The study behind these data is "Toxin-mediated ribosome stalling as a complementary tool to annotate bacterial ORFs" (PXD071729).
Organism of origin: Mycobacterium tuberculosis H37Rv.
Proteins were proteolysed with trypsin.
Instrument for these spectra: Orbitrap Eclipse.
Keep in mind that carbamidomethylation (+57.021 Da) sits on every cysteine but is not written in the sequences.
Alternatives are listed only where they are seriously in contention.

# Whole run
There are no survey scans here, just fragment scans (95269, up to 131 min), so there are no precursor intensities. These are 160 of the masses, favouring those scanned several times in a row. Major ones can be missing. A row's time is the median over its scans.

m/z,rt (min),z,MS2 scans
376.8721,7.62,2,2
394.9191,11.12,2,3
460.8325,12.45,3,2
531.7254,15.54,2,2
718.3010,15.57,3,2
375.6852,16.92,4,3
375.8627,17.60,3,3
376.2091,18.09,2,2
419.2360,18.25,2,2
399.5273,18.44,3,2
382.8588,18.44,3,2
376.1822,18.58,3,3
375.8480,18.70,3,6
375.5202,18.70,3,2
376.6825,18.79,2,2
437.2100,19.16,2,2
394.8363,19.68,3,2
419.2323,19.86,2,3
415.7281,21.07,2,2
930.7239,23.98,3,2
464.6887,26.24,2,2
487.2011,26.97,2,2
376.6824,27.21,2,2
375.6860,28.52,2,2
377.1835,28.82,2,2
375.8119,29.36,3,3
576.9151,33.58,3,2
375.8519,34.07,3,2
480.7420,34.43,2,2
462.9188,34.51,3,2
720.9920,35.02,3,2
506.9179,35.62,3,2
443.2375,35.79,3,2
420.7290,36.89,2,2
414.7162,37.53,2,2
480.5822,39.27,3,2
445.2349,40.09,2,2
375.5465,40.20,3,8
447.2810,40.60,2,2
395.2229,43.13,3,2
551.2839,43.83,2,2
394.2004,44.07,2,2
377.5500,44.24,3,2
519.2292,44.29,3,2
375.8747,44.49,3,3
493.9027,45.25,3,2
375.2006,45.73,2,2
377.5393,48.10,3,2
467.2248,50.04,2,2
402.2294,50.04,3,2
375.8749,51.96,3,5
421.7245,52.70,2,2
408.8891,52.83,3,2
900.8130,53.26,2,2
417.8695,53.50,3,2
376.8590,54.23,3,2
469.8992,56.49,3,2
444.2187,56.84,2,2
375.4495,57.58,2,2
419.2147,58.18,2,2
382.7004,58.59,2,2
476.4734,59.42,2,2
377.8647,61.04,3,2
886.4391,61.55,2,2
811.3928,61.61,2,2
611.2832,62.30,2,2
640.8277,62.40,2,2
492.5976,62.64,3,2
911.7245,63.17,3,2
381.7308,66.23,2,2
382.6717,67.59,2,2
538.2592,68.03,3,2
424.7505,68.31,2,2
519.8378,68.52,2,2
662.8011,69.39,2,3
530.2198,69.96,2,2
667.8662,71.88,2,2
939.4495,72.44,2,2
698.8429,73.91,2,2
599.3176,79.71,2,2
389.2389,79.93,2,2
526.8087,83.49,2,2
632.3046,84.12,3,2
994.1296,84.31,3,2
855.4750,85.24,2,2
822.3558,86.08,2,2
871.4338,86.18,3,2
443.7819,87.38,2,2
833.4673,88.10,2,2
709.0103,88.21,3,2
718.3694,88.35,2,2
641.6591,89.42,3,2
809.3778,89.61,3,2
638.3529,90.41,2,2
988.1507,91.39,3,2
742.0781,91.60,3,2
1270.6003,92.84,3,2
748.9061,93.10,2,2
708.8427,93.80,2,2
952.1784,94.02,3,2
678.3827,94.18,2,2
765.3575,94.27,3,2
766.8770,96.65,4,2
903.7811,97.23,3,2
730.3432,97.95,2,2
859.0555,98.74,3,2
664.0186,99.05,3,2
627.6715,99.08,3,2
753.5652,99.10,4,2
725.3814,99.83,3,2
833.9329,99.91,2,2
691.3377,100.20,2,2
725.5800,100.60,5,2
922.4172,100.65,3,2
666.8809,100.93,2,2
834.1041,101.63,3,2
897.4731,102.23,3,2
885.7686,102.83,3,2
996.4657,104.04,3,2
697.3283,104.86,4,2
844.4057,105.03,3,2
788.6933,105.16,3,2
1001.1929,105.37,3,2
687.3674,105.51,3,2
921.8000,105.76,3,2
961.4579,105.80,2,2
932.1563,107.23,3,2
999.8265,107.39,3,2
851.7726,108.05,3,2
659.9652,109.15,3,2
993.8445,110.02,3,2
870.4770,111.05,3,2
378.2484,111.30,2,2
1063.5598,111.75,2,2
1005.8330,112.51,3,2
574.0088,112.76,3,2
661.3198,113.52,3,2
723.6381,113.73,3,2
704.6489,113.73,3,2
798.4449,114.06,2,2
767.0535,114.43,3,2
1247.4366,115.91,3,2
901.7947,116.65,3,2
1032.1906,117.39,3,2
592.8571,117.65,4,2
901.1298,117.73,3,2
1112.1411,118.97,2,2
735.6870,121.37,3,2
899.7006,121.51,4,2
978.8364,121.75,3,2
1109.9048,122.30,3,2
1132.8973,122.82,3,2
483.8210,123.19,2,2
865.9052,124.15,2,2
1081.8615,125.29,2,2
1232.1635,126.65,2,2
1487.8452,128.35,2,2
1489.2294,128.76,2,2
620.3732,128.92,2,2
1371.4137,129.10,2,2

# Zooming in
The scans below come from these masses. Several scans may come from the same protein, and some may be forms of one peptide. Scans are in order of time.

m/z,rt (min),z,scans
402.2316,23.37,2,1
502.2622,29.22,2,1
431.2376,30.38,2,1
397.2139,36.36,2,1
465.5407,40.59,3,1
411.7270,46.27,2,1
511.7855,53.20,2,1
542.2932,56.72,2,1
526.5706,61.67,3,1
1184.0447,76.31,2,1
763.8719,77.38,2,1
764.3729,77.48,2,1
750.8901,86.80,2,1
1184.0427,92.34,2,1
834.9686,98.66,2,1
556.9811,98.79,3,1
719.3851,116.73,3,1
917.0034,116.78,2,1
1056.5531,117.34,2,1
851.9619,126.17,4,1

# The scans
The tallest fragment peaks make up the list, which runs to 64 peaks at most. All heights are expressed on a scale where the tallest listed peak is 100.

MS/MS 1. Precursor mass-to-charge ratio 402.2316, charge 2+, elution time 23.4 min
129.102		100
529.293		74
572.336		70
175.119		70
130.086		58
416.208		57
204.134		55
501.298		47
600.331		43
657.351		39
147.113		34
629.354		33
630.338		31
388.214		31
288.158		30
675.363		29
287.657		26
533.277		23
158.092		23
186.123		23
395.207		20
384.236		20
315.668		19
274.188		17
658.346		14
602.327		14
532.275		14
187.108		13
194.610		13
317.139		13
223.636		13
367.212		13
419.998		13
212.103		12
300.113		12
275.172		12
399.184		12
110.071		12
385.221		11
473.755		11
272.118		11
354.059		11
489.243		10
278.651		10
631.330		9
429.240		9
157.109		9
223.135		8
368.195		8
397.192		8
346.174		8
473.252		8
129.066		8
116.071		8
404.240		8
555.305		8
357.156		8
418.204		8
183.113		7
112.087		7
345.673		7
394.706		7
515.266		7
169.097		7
Proposed peptides:
  RCVLAGK | 0.99
Peaks accounted for:
129.102		100 y1-H2O
529.293		74 b4
572.336		70 a5
175.119		70 none
130.086		58 y1-NH3
416.208		57 b3
204.134		55 y2
501.298		47 a4
600.331		43 b5
657.351		39 b6
147.113		34 y1
629.354		33 a6
630.338		31 none
388.214		31 a3
288.158		30 none
675.363		29 none
287.657		26 none
533.277		23 none
158.092		23 none
186.123		23 y2-H2O
395.207		20 none
384.236		20 none
315.668		19 y6-NH3(2+)
274.188		17 none
658.346		14 none
602.327		14 none
532.275		14 none
187.108		13 y2-NH3
194.610		13 none
317.139		13 b2
223.636		13 none
367.212		13 none
419.998		13 none
212.103		12 none
300.113		12 b2-NH3
275.172		12 y3
399.184		12 b3-NH3
110.071		12 none
385.221		11 none
473.755		11 none
272.118		11 none
354.059		11 none
489.243		10 none
278.651		10 none
631.330		9 none
429.240		9 none
157.109		9 none
223.135		8 none
368.195		8 none
397.192		8 none
346.174		8 none
473.252		8 none
129.066		8 none
116.071		8 none
404.240		8 none
555.305		8 none
357.156		8 none
418.204		8 none
183.113		7 none
112.087		7 imm(R-NH3)
345.673		7 none
394.706		7 none
515.266		7 none
169.097		7 none

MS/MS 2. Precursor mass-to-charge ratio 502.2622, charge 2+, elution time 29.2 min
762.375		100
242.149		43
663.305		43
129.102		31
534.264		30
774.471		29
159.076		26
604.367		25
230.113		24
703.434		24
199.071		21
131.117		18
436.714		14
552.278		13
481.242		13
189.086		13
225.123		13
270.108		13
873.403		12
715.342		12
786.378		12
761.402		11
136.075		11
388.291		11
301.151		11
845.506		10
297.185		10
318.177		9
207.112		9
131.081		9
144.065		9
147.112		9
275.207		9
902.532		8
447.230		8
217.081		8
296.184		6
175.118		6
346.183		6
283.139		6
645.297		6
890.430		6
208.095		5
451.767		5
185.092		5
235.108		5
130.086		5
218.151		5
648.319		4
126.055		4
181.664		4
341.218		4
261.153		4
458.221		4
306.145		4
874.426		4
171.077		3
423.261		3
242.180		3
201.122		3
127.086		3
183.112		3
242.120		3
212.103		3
Proposed peptides:
  LQVESTGGGR | 0.99
Peaks accounted for:
762.375		100 y8
242.149		43 b2
663.305		43 y7
129.102		31 none
534.264		30 y6
774.471		29 none
159.076		26 none
604.367		25 none
230.113		24 none
703.434		24 none
199.071		21 none
131.117		18 none
436.714		14 y9-H2O(2+)
552.278		13 none
481.242		13 none
189.086		13 none
225.123		13 b2-NH3
270.108		13 none
873.403		12 y9-NH3
715.342		12 none
786.378		12 none
761.402		11 none
136.075		11 none
388.291		11 none
301.151		11 none
845.506		10 none
297.185		10 none
318.177		9 none
207.112		9 none
131.081		9 none
144.065		9 none
147.112		9 none
275.207		9 none
902.532		8 none
447.230		8 y5
217.081		8 none
296.184		6 none
175.118		6 y1
346.183		6 y4
283.139		6 none
645.297		6 y7-H2O
890.430		6 y9
208.095		5 none
451.767		5 none
185.092		5 none
235.108		5 none
130.086		5 none
218.151		5 none
648.319		4 none
126.055		4 none
181.664		4 none
341.218		4 b3
261.153		4 none
458.221		4 none
306.145		4 none
874.426		4 none
171.077		3 none
423.261		3 none
242.180		3 none
201.122		3 none
127.086		3 none
183.112		3 none
242.120		3 none
212.103		3 none
Probably co-isolated: TGAAVTDIKK (2+), giving y1 (147.112) | b2 (159.076) | b3 (230.113) | y2 (275.207) | b4 (301.151) | y3 (388.291) | y5 (604.367) | y6 (703.434) | y7 (774.471) | y8 (845.506) | y9 (902.532)

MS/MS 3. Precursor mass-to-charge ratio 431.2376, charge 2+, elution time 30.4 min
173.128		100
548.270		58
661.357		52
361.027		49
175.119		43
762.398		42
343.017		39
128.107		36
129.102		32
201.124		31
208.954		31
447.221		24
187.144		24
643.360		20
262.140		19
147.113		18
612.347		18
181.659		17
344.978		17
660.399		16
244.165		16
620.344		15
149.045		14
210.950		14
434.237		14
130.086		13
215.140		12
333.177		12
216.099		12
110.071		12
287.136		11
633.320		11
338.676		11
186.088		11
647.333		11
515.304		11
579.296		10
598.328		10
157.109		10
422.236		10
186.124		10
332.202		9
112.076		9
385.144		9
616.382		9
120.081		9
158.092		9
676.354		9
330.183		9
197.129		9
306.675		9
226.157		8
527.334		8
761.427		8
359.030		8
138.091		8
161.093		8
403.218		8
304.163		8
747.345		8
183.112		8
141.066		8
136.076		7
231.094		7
Proposed peptides:
  VTLTNADK | 0.99
Peaks accounted for:
173.128		100 a2
548.270		58 y5
661.357		52 y6
361.027		49 none
175.119		43 none
762.398		42 y7
343.017		39 none
128.107		36 none
129.102		32 y1-H2O
201.124		31 b2
208.954		31 none
447.221		24 y4
187.144		24 none
643.360		20 none
262.140		19 y2
147.113		18 y1
612.347		18 none
181.659		17 none
344.978		17 none
660.399		16 none
244.165		16 none
620.344		15 none
149.045		14 none
210.950		14 none
434.237		14 none
130.086		13 y1-NH3
215.140		12 none
333.177		12 y3
216.099		12 none
110.071		12 none
287.136		11 TNA internal
633.320		11 none
338.676		11 none
186.088		11 none
647.333		11 none
515.304		11 none
579.296		10 none
598.328		10 none
157.109		10 none
422.236		10 precursor-H2O(2+)
186.124		10 none
332.202		9 none
112.076		9 none
385.144		9 none
616.382		9 none
120.081		9 none
158.092		9 none
676.354		9 none
330.183		9 none
197.129		9 none
306.675		9 none
226.157		8 none
527.334		8 none
761.427		8 none
359.030		8 none
138.091		8 none
161.093		8 none
403.218		8 none
304.163		8 none
747.345		8 none
183.112		8 b2-H2O
141.066		8 none
136.076		7 none
231.094		7 none

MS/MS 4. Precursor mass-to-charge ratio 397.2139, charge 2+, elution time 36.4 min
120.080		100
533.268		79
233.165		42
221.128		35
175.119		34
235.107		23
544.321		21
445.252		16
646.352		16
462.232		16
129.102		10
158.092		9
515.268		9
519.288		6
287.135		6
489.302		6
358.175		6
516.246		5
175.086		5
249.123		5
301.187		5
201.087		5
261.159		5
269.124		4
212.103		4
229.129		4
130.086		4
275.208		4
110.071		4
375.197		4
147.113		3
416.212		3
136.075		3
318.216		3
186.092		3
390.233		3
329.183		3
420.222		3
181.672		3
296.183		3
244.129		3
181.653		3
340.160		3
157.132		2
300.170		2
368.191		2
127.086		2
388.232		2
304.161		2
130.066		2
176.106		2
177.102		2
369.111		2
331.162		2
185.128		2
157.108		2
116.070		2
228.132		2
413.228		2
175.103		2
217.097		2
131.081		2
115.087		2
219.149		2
Proposed peptides:
  FLASAER | 0.99
Peaks accounted for:
120.080		100 imm(F)
533.268		79 y5
233.165		42 a2
221.128		35 none
175.119		34 y1
235.107		23 none
544.321		21 none
445.252		16 none
646.352		16 y6
462.232		16 y4
129.102		10 none
158.092		9 y1-NH3
515.268		9 none
519.288		6 none
287.135		6 y2-NH3
489.302		6 none
358.175		6 y3-NH3
516.246		5 y5-NH3
175.086		5 none
249.123		5 none
301.187		5 none
201.087		5 AE internal
261.159		5 b2
269.124		4 none
212.103		4 none
229.129		4 none
130.086		4 none
275.208		4 none
110.071		4 none
375.197		4 y3
147.113		3 none
416.212		3 none
136.075		3 none
318.216		3 none
186.092		3 none
390.233		3 none
329.183		3 none
420.222		3 none
181.672		3 none
296.183		3 none
244.129		3 none
181.653		3 none
340.160		3 none
157.132		2 LA-CO internal
300.170		2 none
368.191		2 none
127.086		2 none
388.232		2 none
304.161		2 y2
130.066		2 none
176.106		2 none
177.102		2 none
369.111		2 none
331.162		2 none
185.128		2 LA internal
157.108		2 y1-H2O
116.070		2 none
228.132		2 none
413.228		2 none
175.103		2 none
217.097		2 none
131.081		2 none
115.087		2 none
219.149		2 none

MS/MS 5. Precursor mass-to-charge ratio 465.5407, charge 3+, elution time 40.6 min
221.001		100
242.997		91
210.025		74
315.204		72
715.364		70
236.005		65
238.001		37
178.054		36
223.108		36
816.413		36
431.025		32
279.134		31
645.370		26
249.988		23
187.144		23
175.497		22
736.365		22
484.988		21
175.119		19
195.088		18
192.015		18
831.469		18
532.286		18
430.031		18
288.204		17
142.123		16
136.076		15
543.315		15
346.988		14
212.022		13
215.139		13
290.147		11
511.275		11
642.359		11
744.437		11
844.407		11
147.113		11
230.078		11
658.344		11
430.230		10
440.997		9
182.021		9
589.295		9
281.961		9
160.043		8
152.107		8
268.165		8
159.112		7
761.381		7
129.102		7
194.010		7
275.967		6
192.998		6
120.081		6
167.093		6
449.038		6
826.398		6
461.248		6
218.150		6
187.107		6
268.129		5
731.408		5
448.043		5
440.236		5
Proposed peptides:
  SYDNAEGFAQHR | 0.90
Peaks accounted for:
221.001		100 none
242.997		91 none
210.025		74 none
315.204		72 none
715.364		70 y6
236.005		65 none
238.001		37 none
178.054		36 none
223.108		36 a2
816.413		36 none
431.025		32 none
279.134		31 none
645.370		26 none
249.988		23 none
187.144		23 none
175.497		22 none
736.365		22 none
484.988		21 none
175.119		19 y1
195.088		18 none
192.015		18 none
831.469		18 none
532.286		18 none
430.031		18 none
288.204		17 none
142.123		16 none
136.076		15 imm(Y)
543.315		15 none
346.988		14 none
212.022		13 none
215.139		13 none
290.147		11 none
511.275		11 y4
642.359		11 none
744.437		11 none
844.407		11 y7
147.113		11 none
230.078		11 none
658.344		11 y5
430.230		10 none
440.997		9 none
182.021		9 none
589.295		9 none
281.961		9 none
160.043		8 none
152.107		8 none
268.165		8 none
159.112		7 none
761.381		7 none
129.102		7 none
194.010		7 none
275.967		6 none
192.998		6 none
120.081		6 imm(F)
167.093		6 none
449.038		6 none
826.398		6 y7-H2O
461.248		6 none
218.150		6 none
187.107		6 none
268.129		5 none
731.408		5 none
448.043		5 none
440.236		5 y3
Probably co-isolated: LTGDIDPAK (2+), giving y1 (147.113) | b2 (215.139) | y2 (218.150) | y3 (315.204) | y4 (430.230) | y5 (543.315) | y8 (816.413)

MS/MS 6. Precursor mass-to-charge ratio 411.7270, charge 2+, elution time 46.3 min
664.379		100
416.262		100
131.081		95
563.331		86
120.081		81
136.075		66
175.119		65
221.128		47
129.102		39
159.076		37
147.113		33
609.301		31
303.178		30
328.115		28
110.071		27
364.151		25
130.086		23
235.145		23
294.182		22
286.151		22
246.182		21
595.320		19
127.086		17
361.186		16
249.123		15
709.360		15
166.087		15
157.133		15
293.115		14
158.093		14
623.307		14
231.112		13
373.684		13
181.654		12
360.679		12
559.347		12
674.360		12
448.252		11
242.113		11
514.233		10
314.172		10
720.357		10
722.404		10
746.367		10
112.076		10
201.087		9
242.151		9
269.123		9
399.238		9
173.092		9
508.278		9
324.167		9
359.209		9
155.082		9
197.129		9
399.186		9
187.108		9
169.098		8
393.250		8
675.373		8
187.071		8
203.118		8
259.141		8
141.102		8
Proposed peptides:
  SATFLQR | 0.99
Peaks accounted for:
664.379		100 y5
416.262		100 y3
131.081		95 a2
563.331		86 y4
120.081		81 imm(F)
136.075		66 none
175.119		65 y1
221.128		47 TF-CO internal
129.102		39 none
159.076		37 b2
147.113		33 none
609.301		31 none
303.178		30 y2
328.115		28 none
110.071		27 none
364.151		25 none
130.086		23 none
235.145		23 none
294.182		22 none
286.151		22 y2-NH3
246.182		21 none
595.320		19 none
127.086		17 none
361.186		16 none
249.123		15 TF internal
709.360		15 none
166.087		15 none
157.133		15 none
293.115		14 none
158.093		14 y1-NH3
623.307		14 none
231.112		13 TF-H2O internal
373.684		13 none
181.654		12 none
360.679		12 none
559.347		12 none
674.360		12 none
448.252		11 none
242.113		11 b3-H2O
514.233		10 none
314.172		10 none
720.357		10 none
722.404		10 none
746.367		10 none
112.076		10 none
201.087		9 none
242.151		9 LQ internal
269.123		9 none
399.238		9 y3-NH3
173.092		9 AT internal
508.278		9 none
324.167		9 none
359.209		9 y6-H2O(2+)
155.082		9 AT-H2O internal
197.129		9 none
399.186		9 none
187.108		9 none
169.098		8 none
393.250		8 none
675.373		8 none
187.071		8 none
203.118		8 none
259.141		8 none
141.102		8 none

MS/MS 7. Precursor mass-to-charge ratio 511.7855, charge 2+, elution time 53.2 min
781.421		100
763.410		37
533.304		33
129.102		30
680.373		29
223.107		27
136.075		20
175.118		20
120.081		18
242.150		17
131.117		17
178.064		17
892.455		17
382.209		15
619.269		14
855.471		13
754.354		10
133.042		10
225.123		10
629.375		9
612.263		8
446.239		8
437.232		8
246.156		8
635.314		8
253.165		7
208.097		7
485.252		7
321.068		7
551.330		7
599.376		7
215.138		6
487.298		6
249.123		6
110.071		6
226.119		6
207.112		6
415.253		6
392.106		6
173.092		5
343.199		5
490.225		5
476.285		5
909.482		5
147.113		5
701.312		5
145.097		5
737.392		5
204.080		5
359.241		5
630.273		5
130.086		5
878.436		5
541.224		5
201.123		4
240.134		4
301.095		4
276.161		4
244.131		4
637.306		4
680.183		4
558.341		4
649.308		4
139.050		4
Proposed peptides:
  LQTFGTVTR | 0.99
Peaks accounted for:
781.421		100 y7
763.410		37 y7-H2O
533.304		33 y5
129.102		30 none
680.373		29 y6
223.107		27 none
136.075		20 none
175.118		20 y1
120.081		18 imm(F)
242.150		17 b2
131.117		17 none
178.064		17 none
892.455		17 y8-NH3
382.209		15 y7-H2O(2+)
619.269		14 none
855.471		13 none
754.354		10 none
133.042		10 none
225.123		10 b2-NH3
629.375		9 none
612.263		8 none
446.239		8 y8-H2O(2+)
437.232		8 none
246.156		8 none
635.314		8 none
253.165		7 none
208.097		7 none
485.252		7 none
321.068		7 none
551.330		7 none
599.376		7 none
215.138		6 none
487.298		6 none
249.123		6 TF internal
110.071		6 none
226.119		6 none
207.112		6 none
415.253		6 none
392.106		6 none
173.092		5 none
343.199		5 b3
490.225		5 none
476.285		5 y4
909.482		5 y8
147.113		5 none
701.312		5 none
145.097		5 none
737.392		5 none
204.080		5 none
359.241		5 none
630.273		5 none
130.086		5 none
878.436		5 none
541.224		5 none
201.123		4 TV internal
240.134		4 none
301.095		4 none
276.161		4 none
244.131		4 none
637.306		4 none
680.183		4 none
558.341		4 none
649.308		4 none
139.050		4 none

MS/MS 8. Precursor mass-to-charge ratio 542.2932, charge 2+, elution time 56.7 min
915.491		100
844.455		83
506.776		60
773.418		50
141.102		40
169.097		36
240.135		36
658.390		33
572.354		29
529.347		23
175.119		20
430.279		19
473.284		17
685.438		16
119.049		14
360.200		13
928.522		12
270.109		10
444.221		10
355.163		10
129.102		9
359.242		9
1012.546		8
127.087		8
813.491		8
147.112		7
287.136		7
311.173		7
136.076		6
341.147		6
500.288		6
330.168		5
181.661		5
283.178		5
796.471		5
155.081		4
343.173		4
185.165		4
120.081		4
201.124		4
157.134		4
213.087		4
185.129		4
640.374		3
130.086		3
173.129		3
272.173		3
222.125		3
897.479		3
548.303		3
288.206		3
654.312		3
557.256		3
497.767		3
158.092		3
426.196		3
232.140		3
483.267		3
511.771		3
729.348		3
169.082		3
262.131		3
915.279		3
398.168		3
Proposed peptides:
  APAADEVAALR | 0.99
Peaks accounted for:
915.491		100 y9
844.455		83 y8
506.776		60 y10(2+)
773.418		50 y7
141.102		40 a2
169.097		36 b2
240.135		36 b3
658.390		33 y6
572.354		29 none
529.347		23 y5
175.119		20 y1
430.279		19 y4
473.284		17 none
685.438		16 none
119.049		14 none
360.200		13 none
928.522		12 none
270.109		10 none
444.221		10 none
355.163		10 PAAD internal
129.102		9 none
359.242		9 y3
1012.546		8 y10
127.087		8 none
813.491		8 none
147.112		7 none
287.136		7 none
311.173		7 b4
136.076		6 none
341.147		6 none
500.288		6 none
330.168		5 none
181.661		5 none
283.178		5 a4
796.471		5 none
155.081		4 none
343.173		4 none
185.165		4 none
120.081		4 none
201.124		4 none
157.134		4 AL-CO internal
213.087		4 none
185.129		4 AL internal
640.374		3 y6-H2O
130.086		3 none
173.129		3 none
272.173		3 none
222.125		3 b3-H2O
897.479		3 y9-H2O
548.303		3 none
288.206		3 y2
654.312		3 b7
557.256		3 none
497.767		3 y10-H2O(2+)
158.092		3 y1-NH3
426.196		3 b5
232.140		3 none
483.267		3 none
511.771		3 none
729.348		3 none
169.082		3 none
262.131		3 none
915.279		3 none
398.168		3 none
Probably co-isolated: GPDQLVIGQR (2+), giving b2 (155.081) | b3 (270.109) | y3 (360.200) | b4 (398.168) | y4 (473.284) | y5 (572.354) | y6 (685.438) | y7 (813.491) | y8 (928.522)

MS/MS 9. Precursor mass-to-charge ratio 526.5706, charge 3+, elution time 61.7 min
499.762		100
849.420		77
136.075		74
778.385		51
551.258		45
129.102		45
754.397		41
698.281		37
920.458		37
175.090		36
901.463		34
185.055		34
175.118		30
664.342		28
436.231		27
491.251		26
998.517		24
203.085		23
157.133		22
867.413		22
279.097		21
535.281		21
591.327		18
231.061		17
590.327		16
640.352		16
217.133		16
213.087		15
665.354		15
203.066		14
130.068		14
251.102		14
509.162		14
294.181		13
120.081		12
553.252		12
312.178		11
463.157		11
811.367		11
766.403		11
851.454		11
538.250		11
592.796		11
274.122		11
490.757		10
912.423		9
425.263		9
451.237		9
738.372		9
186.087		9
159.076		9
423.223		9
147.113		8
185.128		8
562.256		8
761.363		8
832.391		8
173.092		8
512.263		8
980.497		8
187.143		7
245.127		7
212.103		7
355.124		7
Proposed peptides:
  DDYDAPFNNTIHR | 0.99
Peaks accounted for:
499.762		100 y8(2+)
849.420		77 none
136.075		74 imm(Y)
778.385		51 none
551.258		45 none
129.102		45 none
754.397		41 y6
698.281		37 none
920.458		37 none
175.090		36 none
901.463		34 y7
185.055		34 none
175.118		30 y1
664.342		28 none
436.231		27 none
491.251		26 y8-NH3(2+)
998.517		24 y8
203.085		23 none
157.133		22 none
867.413		22 none
279.097		21 none
535.281		21 y9(2+)
591.327		18 none
231.061		17 b2
590.327		16 none
640.352		16 y5
217.133		16 none
213.087		15 none
665.354		15 none
203.066		14 a2
130.068		14 none
251.102		14 none
509.162		14 none
294.181		13 none
120.081		12 imm(F)
553.252		12 none
312.178		11 y2
463.157		11 none
811.367		11 none
766.403		11 none
851.454		11 none
538.250		11 none
592.796		11 y10(2+)
274.122		11 none
490.757		10 y8-H2O(2+)
912.423		9 none
425.263		9 y3
451.237		9 y7(2+)
738.372		9 none
186.087		9 none
159.076		9 none
423.223		9 none
147.113		8 none
185.128		8 none
562.256		8 none
761.363		8 none
832.391		8 none
173.092		8 none
512.263		8 none
980.497		8 none
187.143		7 none
245.127		7 none
212.103		7 none
355.124		7 none

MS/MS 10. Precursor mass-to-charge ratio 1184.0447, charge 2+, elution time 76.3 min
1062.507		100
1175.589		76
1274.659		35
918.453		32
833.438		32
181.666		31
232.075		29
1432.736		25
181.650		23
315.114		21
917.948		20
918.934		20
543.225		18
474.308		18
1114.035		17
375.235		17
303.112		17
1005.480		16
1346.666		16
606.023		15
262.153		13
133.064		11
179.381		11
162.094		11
Proposed peptides:
  ACATEPTGM[+15.9949]SAVLGGDETEVLSR | 0.99
Peaks accounted for:
1062.507		100 y10
1175.589		76 y11
1274.659		35 y12
918.453		32 y18(2+)+i
833.438		32 y7
181.666		31 none
232.075		29 b2
1432.736		25 y14
181.650		23 none
315.114		21 none
917.948		20 y18(2+)
918.934		20 none
543.225		18 none
474.308		18 y4
1114.035		17 none
375.235		17 y3
303.112		17 b3
1005.480		16 y9
1346.666		16 none
606.023		15 none
262.153		13 y2
133.064		11 none
179.381		11 none
162.094		11 none

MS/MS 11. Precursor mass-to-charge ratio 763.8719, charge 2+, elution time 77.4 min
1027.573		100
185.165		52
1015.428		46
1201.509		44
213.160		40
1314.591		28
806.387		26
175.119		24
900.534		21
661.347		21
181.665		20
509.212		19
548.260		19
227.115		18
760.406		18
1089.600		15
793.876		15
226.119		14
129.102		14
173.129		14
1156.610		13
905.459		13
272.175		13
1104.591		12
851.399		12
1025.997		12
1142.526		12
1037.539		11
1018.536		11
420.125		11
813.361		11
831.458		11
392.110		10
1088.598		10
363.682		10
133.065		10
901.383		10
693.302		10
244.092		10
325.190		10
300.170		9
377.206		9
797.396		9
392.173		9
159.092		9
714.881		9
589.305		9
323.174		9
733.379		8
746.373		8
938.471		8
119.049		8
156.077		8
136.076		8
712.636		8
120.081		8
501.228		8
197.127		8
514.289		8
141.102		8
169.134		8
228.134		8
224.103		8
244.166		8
Proposed peptides:
  VIIWDSGTYDTEK | 0.90
Peaks accounted for:
1027.573		100 none
185.165		52 a2
1015.428		46 y9
1201.509		44 y10
213.160		40 b2
1314.591		28 y11
806.387		26 none
175.119		24 none
900.534		21 none
661.347		21 none
181.665		20 none
509.212		19 none
548.260		19 none
227.115		18 none
760.406		18 none
1089.600		15 none
793.876		15 none
226.119		14 none
129.102		14 y1-H2O
173.129		14 none
1156.610		13 none
905.459		13 none
272.175		13 none
1104.591		12 none
851.399		12 none
1025.997		12 none
1142.526		12 none
1037.539		11 none
1018.536		11 none
420.125		11 none
813.361		11 y7
831.458		11 none
392.110		10 none
1088.598		10 none
363.682		10 none
133.065		10 none
901.383		10 none
693.302		10 none
244.092		10 none
325.190		10 none
300.170		9 none
377.206		9 y3
797.396		9 none
392.173		9 none
159.092		9 imm(W)
714.881		9 none
589.305		9 none
323.174		9 none
733.379		8 none
746.373		8 none
938.471		8 none
119.049		8 none
156.077		8 none
136.076		8 imm(Y)
712.636		8 none
120.081		8 none
501.228		8 none
197.127		8 none
514.289		8 none
141.102		8 none
169.134		8 none
228.134		8 none
224.103		8 none
244.166		8 none
Probably co-isolated: GSINEPVAVIGVGCR (2+), giving y1 (175.119) | y3 (392.173) | y5 (548.260) | y6 (661.347) | y8 (831.458) | y10 (1027.573)

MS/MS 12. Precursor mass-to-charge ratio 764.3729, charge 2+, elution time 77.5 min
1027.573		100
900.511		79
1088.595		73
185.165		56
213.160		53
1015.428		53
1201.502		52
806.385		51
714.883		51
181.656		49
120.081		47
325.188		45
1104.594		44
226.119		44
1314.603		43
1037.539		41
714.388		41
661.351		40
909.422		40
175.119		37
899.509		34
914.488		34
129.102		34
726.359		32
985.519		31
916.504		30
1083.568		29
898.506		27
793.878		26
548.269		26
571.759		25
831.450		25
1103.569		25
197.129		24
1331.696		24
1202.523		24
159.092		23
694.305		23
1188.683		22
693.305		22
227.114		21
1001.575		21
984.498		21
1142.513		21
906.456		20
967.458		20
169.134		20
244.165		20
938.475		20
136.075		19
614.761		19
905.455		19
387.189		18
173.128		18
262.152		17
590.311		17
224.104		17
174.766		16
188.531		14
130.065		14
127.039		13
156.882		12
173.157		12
Proposed peptides:
  VIIWDSGTYDTEK with an M+1 precursor | 0.65
Peaks accounted for:
1027.573		100 none
900.511		79 none
1088.595		73 none
185.165		56 a2
213.160		53 b2
1015.428		53 y9
1201.502		52 y10
806.385		51 none
714.883		51 none
181.656		49 none
120.081		47 none
325.188		45 none
1104.594		44 none
226.119		44 none
1314.603		43 y11
1037.539		41 none
714.388		41 b6
661.351		40 none
909.422		40 none
175.119		37 none
899.509		34 none
914.488		34 none
129.102		34 y1-H2O
726.359		32 none
985.519		31 none
916.504		30 none
1083.568		29 none
898.506		27 none
793.878		26 none
548.269		26 none
571.759		25 none
831.450		25 none
1103.569		25 none
197.129		24 none
1331.696		24 none
1202.523		24 none
159.092		23 imm(W)
694.305		23 none
1188.683		22 none
693.305		22 none
227.114		21 none
1001.575		21 none
984.498		21 none
1142.513		21 none
906.456		20 none
967.458		20 none
169.134		20 none
244.165		20 none
938.475		20 none
136.075		19 imm(Y)
614.761		19 none
905.455		19 none
387.189		18 none
173.128		18 none
262.152		17 none
590.311		17 none
224.104		17 none
174.766		16 none
188.531		14 none
130.065		14 none
127.039		13 none
156.882		12 none
173.157		12 none

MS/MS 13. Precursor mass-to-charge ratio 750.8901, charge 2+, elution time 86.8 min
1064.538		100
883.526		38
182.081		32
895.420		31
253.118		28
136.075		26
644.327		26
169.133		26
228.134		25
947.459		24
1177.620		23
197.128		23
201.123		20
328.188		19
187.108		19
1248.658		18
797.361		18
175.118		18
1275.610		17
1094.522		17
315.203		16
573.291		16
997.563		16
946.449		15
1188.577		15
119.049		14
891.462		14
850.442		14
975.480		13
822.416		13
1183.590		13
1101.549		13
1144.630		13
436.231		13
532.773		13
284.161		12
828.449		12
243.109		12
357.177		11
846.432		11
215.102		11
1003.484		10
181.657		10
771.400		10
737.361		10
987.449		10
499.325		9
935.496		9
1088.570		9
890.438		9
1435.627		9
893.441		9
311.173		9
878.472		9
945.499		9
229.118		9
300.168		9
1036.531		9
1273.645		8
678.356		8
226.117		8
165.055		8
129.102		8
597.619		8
Proposed peptides:
  DVIVAGHSVGEIAAY | 0.99
Peaks accounted for:
1064.538		100 b11
883.526		38 none
182.081		32 y1
895.420		31 none
253.118		28 y2
136.075		26 imm(Y)
644.327		26 none
169.133		26 none
228.134		25 VAG internal
947.459		24 none
1177.620		23 b12
197.128		23 none
201.123		20 none
328.188		19 b3
187.108		19 a2
1248.658		18 b13
797.361		18 none
175.118		18 none
1275.610		17 none
1094.522		17 none
315.203		16 none
573.291		16 none
997.563		16 none
946.449		15 none
1188.577		15 none
119.049		14 none
891.462		14 none
850.442		14 none
975.480		13 none
822.416		13 none
1183.590		13 none
1101.549		13 none
1144.630		13 none
436.231		13 none
532.773		13 b11(2+)
284.161		12 none
828.449		12 none
243.109		12 none
357.177		11 none
846.432		11 none
215.102		11 b2
1003.484		10 y10
181.657		10 none
771.400		10 none
737.361		10 none
987.449		10 none
499.325		9 none
935.496		9 b10
1088.570		9 none
890.438		9 none
1435.627		9 none
893.441		9 none
311.173		9 none
878.472		9 b9
945.499		9 none
229.118		9 none
300.168		9 none
1036.531		9 none
1273.645		8 none
678.356		8 none
226.117		8 none
165.055		8 none
129.102		8 none
597.619		8 none

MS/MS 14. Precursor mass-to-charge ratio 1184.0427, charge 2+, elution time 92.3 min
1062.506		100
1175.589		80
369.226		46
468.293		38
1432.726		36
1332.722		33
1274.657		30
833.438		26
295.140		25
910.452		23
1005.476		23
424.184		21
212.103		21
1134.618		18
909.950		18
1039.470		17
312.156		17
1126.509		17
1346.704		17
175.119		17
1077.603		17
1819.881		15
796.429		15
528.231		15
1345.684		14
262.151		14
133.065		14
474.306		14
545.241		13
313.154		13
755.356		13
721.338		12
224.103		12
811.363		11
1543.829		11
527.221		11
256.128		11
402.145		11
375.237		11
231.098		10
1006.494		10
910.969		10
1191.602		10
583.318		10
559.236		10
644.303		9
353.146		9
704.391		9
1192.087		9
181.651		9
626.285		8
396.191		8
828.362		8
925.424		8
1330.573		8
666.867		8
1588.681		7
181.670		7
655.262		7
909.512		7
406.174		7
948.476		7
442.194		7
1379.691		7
Same precursor as scan 10, but 16 min later. Recurring here: that scan's y3, y4, y7, y9, y10, y11, y12 and y14.
Proposed peptides:
  ACATEPTGM[+15.9949]SAVLGGDETEVLSR | 0.99
Peaks accounted for:
1062.506		100 y10
1175.589		80 y11
369.226		46 none
468.293		38 none
1432.726		36 y14
1332.722		33 none
1274.657		30 y12
833.438		26 y7
295.140		25 none
910.452		23 none
1005.476		23 y9
424.184		21 none
212.103		21 none
1134.618		18 none
909.950		18 none
1039.470		17 none
312.156		17 none
1126.509		17 none
1346.704		17 none
175.119		17 y1
1077.603		17 none
1819.881		15 none
796.429		15 none
528.231		15 none
1345.684		14 y13
262.151		14 y2
133.065		14 none
474.306		14 y4
545.241		13 none
313.154		13 none
755.356		13 none
721.338		12 none
224.103		12 none
811.363		11 none
1543.829		11 none
527.221		11 none
256.128		11 PTG internal
402.145		11 none
375.237		11 y3
231.098		10 none
1006.494		10 none
910.969		10 none
1191.602		10 none
583.318		10 none
559.236		10 none
644.303		9 none
353.146		9 none
704.391		9 y6
1192.087		9 none
181.651		9 none
626.285		8 none
396.191		8 none
828.362		8 none
925.424		8 none
1330.573		8 none
666.867		8 none
1588.681		7 none
181.670		7 none
655.262		7 none
909.512		7 none
406.174		7 none
948.476		7 y8
442.194		7 none
1379.691		7 none
Probably co-isolated: TEPVDSEAGVALPSPQNGEQPNPTGPALNVDVPPR (3+), giving b2 (231.098) | y3 (369.226) | y4 (468.293) | y5 (583.318) | y7 (796.429) | y8 (909.512) | y10 (1077.603) | y11 (1134.618) | y13 (1332.722) | y15 (1543.829)

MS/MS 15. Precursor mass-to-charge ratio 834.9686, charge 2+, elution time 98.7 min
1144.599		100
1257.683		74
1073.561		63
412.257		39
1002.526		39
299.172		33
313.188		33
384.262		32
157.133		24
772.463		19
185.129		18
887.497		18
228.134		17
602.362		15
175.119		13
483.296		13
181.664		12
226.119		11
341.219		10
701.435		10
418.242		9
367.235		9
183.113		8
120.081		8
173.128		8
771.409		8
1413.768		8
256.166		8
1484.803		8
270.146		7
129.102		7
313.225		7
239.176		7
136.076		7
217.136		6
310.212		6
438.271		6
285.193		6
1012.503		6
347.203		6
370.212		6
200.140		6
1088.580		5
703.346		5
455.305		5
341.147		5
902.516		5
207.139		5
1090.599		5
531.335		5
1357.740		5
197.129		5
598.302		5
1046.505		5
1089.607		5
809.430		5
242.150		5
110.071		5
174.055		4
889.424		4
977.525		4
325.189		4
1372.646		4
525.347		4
Proposed peptides:
  AIAGVIAADDAVALAATR | 0.99
Peaks accounted for:
1144.599		100 y12
1257.683		74 y13
1073.561		63 y11
412.257		39 b5
1002.526		39 y10
299.172		33 none
313.188		33 b4
384.262		32 a5
157.133		24 a2
772.463		19 y8
185.129		18 b2
887.497		18 y9
228.134		17 AGV internal
602.362		15 y6
175.119		13 y1
483.296		13 none
181.664		12 none
226.119		11 none
341.219		10 IAGV internal
701.435		10 y7
418.242		9 y4
367.235		9 none
183.113		8 none
120.081		8 none
173.128		8 none
771.409		8 none
1413.768		8 y15
256.166		8 b3
1484.803		8 y16
270.146		7 none
129.102		7 none
313.225		7 none
239.176		7 none
136.076		7 none
217.136		6 none
310.212		6 none
438.271		6 none
285.193		6 a4
1012.503		6 none
347.203		6 y3
370.212		6 none
200.140		6 none
1088.580		5 none
703.346		5 none
455.305		5 none
341.147		5 none
902.516		5 none
207.139		5 none
1090.599		5 none
531.335		5 y5
1357.740		5 none
197.129		5 none
598.302		5 none
1046.505		5 none
1089.607		5 none
809.430		5 none
242.150		5 IAG internal
110.071		5 none
174.055		4 none
889.424		4 none
977.525		4 none
325.189		4 none
1372.646		4 none
525.347		4 b6

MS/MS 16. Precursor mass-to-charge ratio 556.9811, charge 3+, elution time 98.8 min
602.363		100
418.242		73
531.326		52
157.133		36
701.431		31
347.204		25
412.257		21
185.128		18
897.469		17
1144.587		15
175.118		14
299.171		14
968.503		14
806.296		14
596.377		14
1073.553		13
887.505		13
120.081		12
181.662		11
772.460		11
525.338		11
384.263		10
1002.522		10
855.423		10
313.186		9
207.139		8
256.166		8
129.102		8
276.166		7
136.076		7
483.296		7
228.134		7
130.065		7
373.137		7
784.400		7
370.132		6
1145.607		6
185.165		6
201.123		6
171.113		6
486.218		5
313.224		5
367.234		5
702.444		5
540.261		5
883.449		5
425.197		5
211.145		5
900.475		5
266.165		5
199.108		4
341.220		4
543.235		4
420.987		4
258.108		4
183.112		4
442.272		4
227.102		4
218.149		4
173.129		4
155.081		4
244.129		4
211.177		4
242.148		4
The same neutral mass as scan 15, in a different charge state and at about the same time. Shared peaks include that scan's y5, y6, y7, y8, y9, y10, y11 and y12.
Proposed peptides:
  AIAGVIAADDAVALAATR | 0.99
Peaks accounted for:
602.363		100 y6
418.242		73 y4
531.326		52 y5
157.133		36 a2
701.431		31 y7
347.204		25 y3
412.257		21 b5
185.128		18 b2
897.469		17 b10
1144.587		15 y12
175.118		14 y1
299.171		14 none
968.503		14 b11
806.296		14 none
596.377		14 b7
1073.553		13 y11
887.505		13 y9
120.081		12 none
181.662		11 none
772.460		11 y8
525.338		11 b6
384.263		10 a5
1002.522		10 y10
855.423		10 none
313.186		9 b4
207.139		8 none
256.166		8 b3
129.102		8 none
276.166		7 y2
136.076		7 none
483.296		7 none
228.134		7 AGV internal
130.065		7 none
373.137		7 AADD internal
784.400		7 none
370.132		6 none
1145.607		6 none
185.165		6 none
201.123		6 none
171.113		6 AV internal
486.218		5 none
313.224		5 none
367.234		5 none
702.444		5 none
540.261		5 none
883.449		5 none
425.197		5 none
211.145		5 none
900.475		5 none
266.165		5 y5(2+)
199.108		4 none
341.220		4 IAGV internal
543.235		4 none
420.987		4 none
258.108		4 AAD internal
183.112		4 none
442.272		4 none
227.102		4 none
218.149		4 none
173.129		4 none
155.081		4 none
244.129		4 AAT internal
211.177		4 none
242.148		4 IAG internal

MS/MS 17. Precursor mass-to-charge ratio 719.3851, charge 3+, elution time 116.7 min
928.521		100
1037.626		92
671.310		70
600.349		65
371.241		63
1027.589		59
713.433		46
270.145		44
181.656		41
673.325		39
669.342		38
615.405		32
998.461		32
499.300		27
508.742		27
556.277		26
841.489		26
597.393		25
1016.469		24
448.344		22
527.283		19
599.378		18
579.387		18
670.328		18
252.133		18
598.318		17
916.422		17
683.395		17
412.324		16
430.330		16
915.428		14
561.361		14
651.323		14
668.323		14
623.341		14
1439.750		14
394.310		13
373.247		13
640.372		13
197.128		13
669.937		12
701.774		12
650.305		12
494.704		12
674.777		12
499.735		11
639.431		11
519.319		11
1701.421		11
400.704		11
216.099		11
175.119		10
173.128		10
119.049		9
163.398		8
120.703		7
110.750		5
Proposed peptides:
  PVTSAAAAMDTLVSQLTQPVR | 0.99
Peaks accounted for:
928.521		100 y8
1037.626		92 none
671.310		70 none
600.349		65 y5
371.241		63 y3
1027.589		59 y9
713.433		46 y6
270.145		44 none
181.656		41 none
673.325		39 none
669.342		38 none
615.405		32 none
998.461		32 b11-H2O
499.300		27 y4
508.742		27 none
556.277		26 none
841.489		26 y7
597.393		25 none
1016.469		24 b11
448.344		22 none
527.283		19 b6
599.378		18 none
579.387		18 none
670.328		18 none
252.133		18 none
598.318		17 b7
916.422		17 none
683.395		17 none
412.324		16 none
430.330		16 none
915.428		14 b10
561.361		14 none
651.323		14 none
668.323		14 none
623.341		14 none
1439.750		14 none
394.310		13 none
373.247		13 none
640.372		13 none
197.128		13 b2
669.937		12 none
701.774		12 none
650.305		12 none
494.704		12 none
674.777		12 none
499.735		11 none
639.431		11 none
519.319		11 none
1701.421		11 none
400.704		11 none
216.099		11 none
175.119		10 y1
173.128		10 none
119.049		9 none
163.398		8 none
120.703		7 none
110.750		5 none

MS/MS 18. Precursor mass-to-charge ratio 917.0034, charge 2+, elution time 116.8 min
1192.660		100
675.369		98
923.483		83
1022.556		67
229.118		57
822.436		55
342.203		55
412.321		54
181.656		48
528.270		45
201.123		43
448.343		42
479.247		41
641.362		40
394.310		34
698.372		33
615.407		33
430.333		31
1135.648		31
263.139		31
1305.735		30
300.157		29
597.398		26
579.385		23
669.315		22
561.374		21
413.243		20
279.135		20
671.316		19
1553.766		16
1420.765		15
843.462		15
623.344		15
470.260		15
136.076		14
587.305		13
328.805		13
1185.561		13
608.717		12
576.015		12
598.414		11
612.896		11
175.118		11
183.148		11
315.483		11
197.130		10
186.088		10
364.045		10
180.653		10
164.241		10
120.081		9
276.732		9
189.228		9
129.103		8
Proposed peptides:
  DLLADIGLVTFPVTSGSK | 0.99
Peaks accounted for:
1192.660		100 y12
675.369		98 y7
923.483		83 y9
1022.556		67 y10
229.118		57 b2
822.436		55 y8
342.203		55 b3
412.321		54 none
181.656		48 none
528.270		45 b5
201.123		43 a2
448.343		42 none
479.247		41 y5
641.362		40 b6
394.310		34 none
698.372		33 b7
615.407		33 none
430.333		31 none
1135.648		31 y11
263.139		31 none
1305.735		30 y13
300.157		29 LAD internal
597.398		26 none
579.385		23 none
669.315		22 none
561.374		21 none
413.243		20 b4
279.135		20 none
671.316		19 none
1553.766		16 none
1420.765		15 y14
843.462		15 none
623.344		15 b6-H2O
470.260		15 none
136.076		14 none
587.305		13 none
328.805		13 none
1185.561		13 none
608.717		12 none
576.015		12 none
598.414		11 none
612.896		11 none
175.118		11 none
183.148		11 none
315.483		11 none
197.130		10 PV internal
186.088		10 none
364.045		10 none
180.653		10 none
164.241		10 none
120.081		9 imm(F)
276.732		9 none
189.228		9 none
129.103		8 y1-H2O

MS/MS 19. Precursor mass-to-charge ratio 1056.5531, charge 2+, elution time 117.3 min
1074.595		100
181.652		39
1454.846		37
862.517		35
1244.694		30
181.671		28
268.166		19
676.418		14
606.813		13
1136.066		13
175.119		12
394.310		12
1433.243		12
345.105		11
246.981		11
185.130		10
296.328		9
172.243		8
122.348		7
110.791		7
Proposed peptides:
  LANDDEPLGLPDSVLAGFIR | 0.90
Peaks accounted for:
1074.595		100 y10
181.652		39 none
1454.846		37 y14
862.517		35 y8
1244.694		30 y12
181.671		28 none
268.166		19 PLG internal
676.418		14 y6
606.813		13 none
1136.066		13 none
175.119		12 y1
394.310		12 none
1433.243		12 none
345.105		11 NDD internal
246.981		11 none
185.130		10 b2
296.328		9 none
172.243		8 none
122.348		7 none
110.791		7 none

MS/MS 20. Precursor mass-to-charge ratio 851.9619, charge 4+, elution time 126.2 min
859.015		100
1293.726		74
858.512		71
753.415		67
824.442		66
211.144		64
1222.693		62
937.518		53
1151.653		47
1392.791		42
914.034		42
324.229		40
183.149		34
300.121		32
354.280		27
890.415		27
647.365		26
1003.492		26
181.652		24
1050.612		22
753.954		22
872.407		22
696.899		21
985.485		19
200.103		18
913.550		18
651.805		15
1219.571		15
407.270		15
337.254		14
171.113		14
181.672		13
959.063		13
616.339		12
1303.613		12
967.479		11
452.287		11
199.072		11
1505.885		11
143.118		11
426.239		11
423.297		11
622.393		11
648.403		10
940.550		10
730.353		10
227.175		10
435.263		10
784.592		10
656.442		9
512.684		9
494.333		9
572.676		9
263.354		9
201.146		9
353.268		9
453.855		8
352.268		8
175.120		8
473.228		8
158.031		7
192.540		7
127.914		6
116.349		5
Proposed peptides:
  LGTTASTEEITDTAVAQPLIVAATLLAHQELAR | 0.99
Peaks accounted for:
859.015		100 y16(2+)+i
1293.726		74 y12
858.512		71 y16(2+)
753.415		67 y6
824.442		66 y7
211.144		64 PL internal
1222.693		62 y11
937.518		53 y8
1151.653		47 y10
1392.791		42 y13
914.034		42 y17-NH3(2+)
324.229		40 PLI internal
183.149		34 PL-CO internal
300.121		32 none
354.280		27 none
890.415		27 b9
647.365		26 y12(2+)
1003.492		26 b10
181.652		24 none
1050.612		22 y9
753.954		22 none
872.407		22 b9-H2O
696.899		21 y13(2+)
985.485		19 b10-H2O
200.103		18 AQ internal
913.550		18 y17-H2O(2+)
651.805		15 none
1219.571		15 b12
407.270		15 none
337.254		14 none
171.113		14 b2
181.672		13 none
959.063		13 none
616.339		12 y5
1303.613		12 none
967.479		11 none
452.287		11 QPLI internal
199.072		11 none
1505.885		11 y14
143.118		11 a2
426.239		11 b5-H2O
423.297		11 PLIV internal
622.393		11 none
648.403		10 none
940.550		10 none
730.353		10 none
227.175		10 LI internal
435.263		10 none
784.592		10 none
656.442		9 none
512.684		9 none
494.333		9 PLIVA internal
572.676		9 y16(3+)
263.354		9 none
201.146		9 none
353.268		9 none
453.855		8 none
352.268		8 none
175.120		8 y1
473.228		8 TEEI internal
158.031		7 none
192.540		7 none
127.914		6 none
116.349		5 none

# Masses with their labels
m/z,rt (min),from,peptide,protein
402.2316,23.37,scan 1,RCVLAGK,fabD
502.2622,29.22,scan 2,LQVESTGGGR,Probable conserved transmembrane protein rich in alanine and arginine and proline (O06278)
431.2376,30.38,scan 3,VTLTNADK,ligD
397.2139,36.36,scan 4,FLASAER,fadE31
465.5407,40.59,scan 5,SYDNAEGFAQHR,fadE31
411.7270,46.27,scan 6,SATFLQR,Rv0559c
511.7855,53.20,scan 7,LQTFGTVTR,fadE31
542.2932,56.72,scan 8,APAADEVAALR,Probable conserved transmembrane protein rich in alanine and arginine and proline (O06278)
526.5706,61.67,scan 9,DDYDAPFNNTIHR,Rv0559c
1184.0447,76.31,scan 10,ACATEPTGM[+15.9949]SAVLGGDETEVLSR,fabD
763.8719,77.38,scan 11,VIIWDSGTYDTEK,ligD
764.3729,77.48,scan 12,VIIWDSGTYDTEK with an M+1 precursor (uncertain),"ligD, if the peptide is right"
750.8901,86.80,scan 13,DVIVAGHSVGEIAAY,fabD
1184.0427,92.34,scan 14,ACATEPTGM[+15.9949]SAVLGGDETEVLSR,fabD
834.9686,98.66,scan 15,AIAGVIAADDAVALAATR,fabD
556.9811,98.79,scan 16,AIAGVIAADDAVALAATR,fabD
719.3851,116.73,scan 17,PVTSAAAAMDTLVSQLTQPVR,fabD
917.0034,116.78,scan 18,DLLADIGLVTFPVTSGSK,ligD
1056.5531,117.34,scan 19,LANDDEPLGLPDSVLAGFIR,vapC43
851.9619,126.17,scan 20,LGTTASTEEITDTAVAQPLIVAATLLAHQELAR,fabD

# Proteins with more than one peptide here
- Scans 1, 10, 13, 14, 15, 16, 17 and 20: 6 peptides of Malonyl CoA-acyl carrier protein transacylase (fabD, P9WNG5). These scans cover residues 44-116, 123-145 and 229-249 of its 302 residues.
- Scans 2 and 8: 2 peptides of Probable conserved transmembrane protein rich in alanine and arginine and proline (Rv3604c, O06278). These scans cover residues 116-126 and 382-391 of its 397 residues.
- Scans 3, 11 and 18: 3 peptides of Multifunctional non-homologous end joining DNA repair protein LigD (ligD, P9WNV3). These scans cover residues 9-16, 158-175 and 394-406 of its 759 residues. Scan 12 may belong here too.
- Scans 4, 5 and 7: 3 peptides of Probable acyl-CoA dehydrogenase FadE31 (fadE31, I6YGH7). These scans cover residues 31-42, 254-260 and 290-298 of its 377 residues.
- Scans 6 and 9: 2 peptides of Uncharacterized protein Rv0559c (Rv0559c, P9WKL3). These scans cover residues 26-38 and 70-76 of its 112 residues.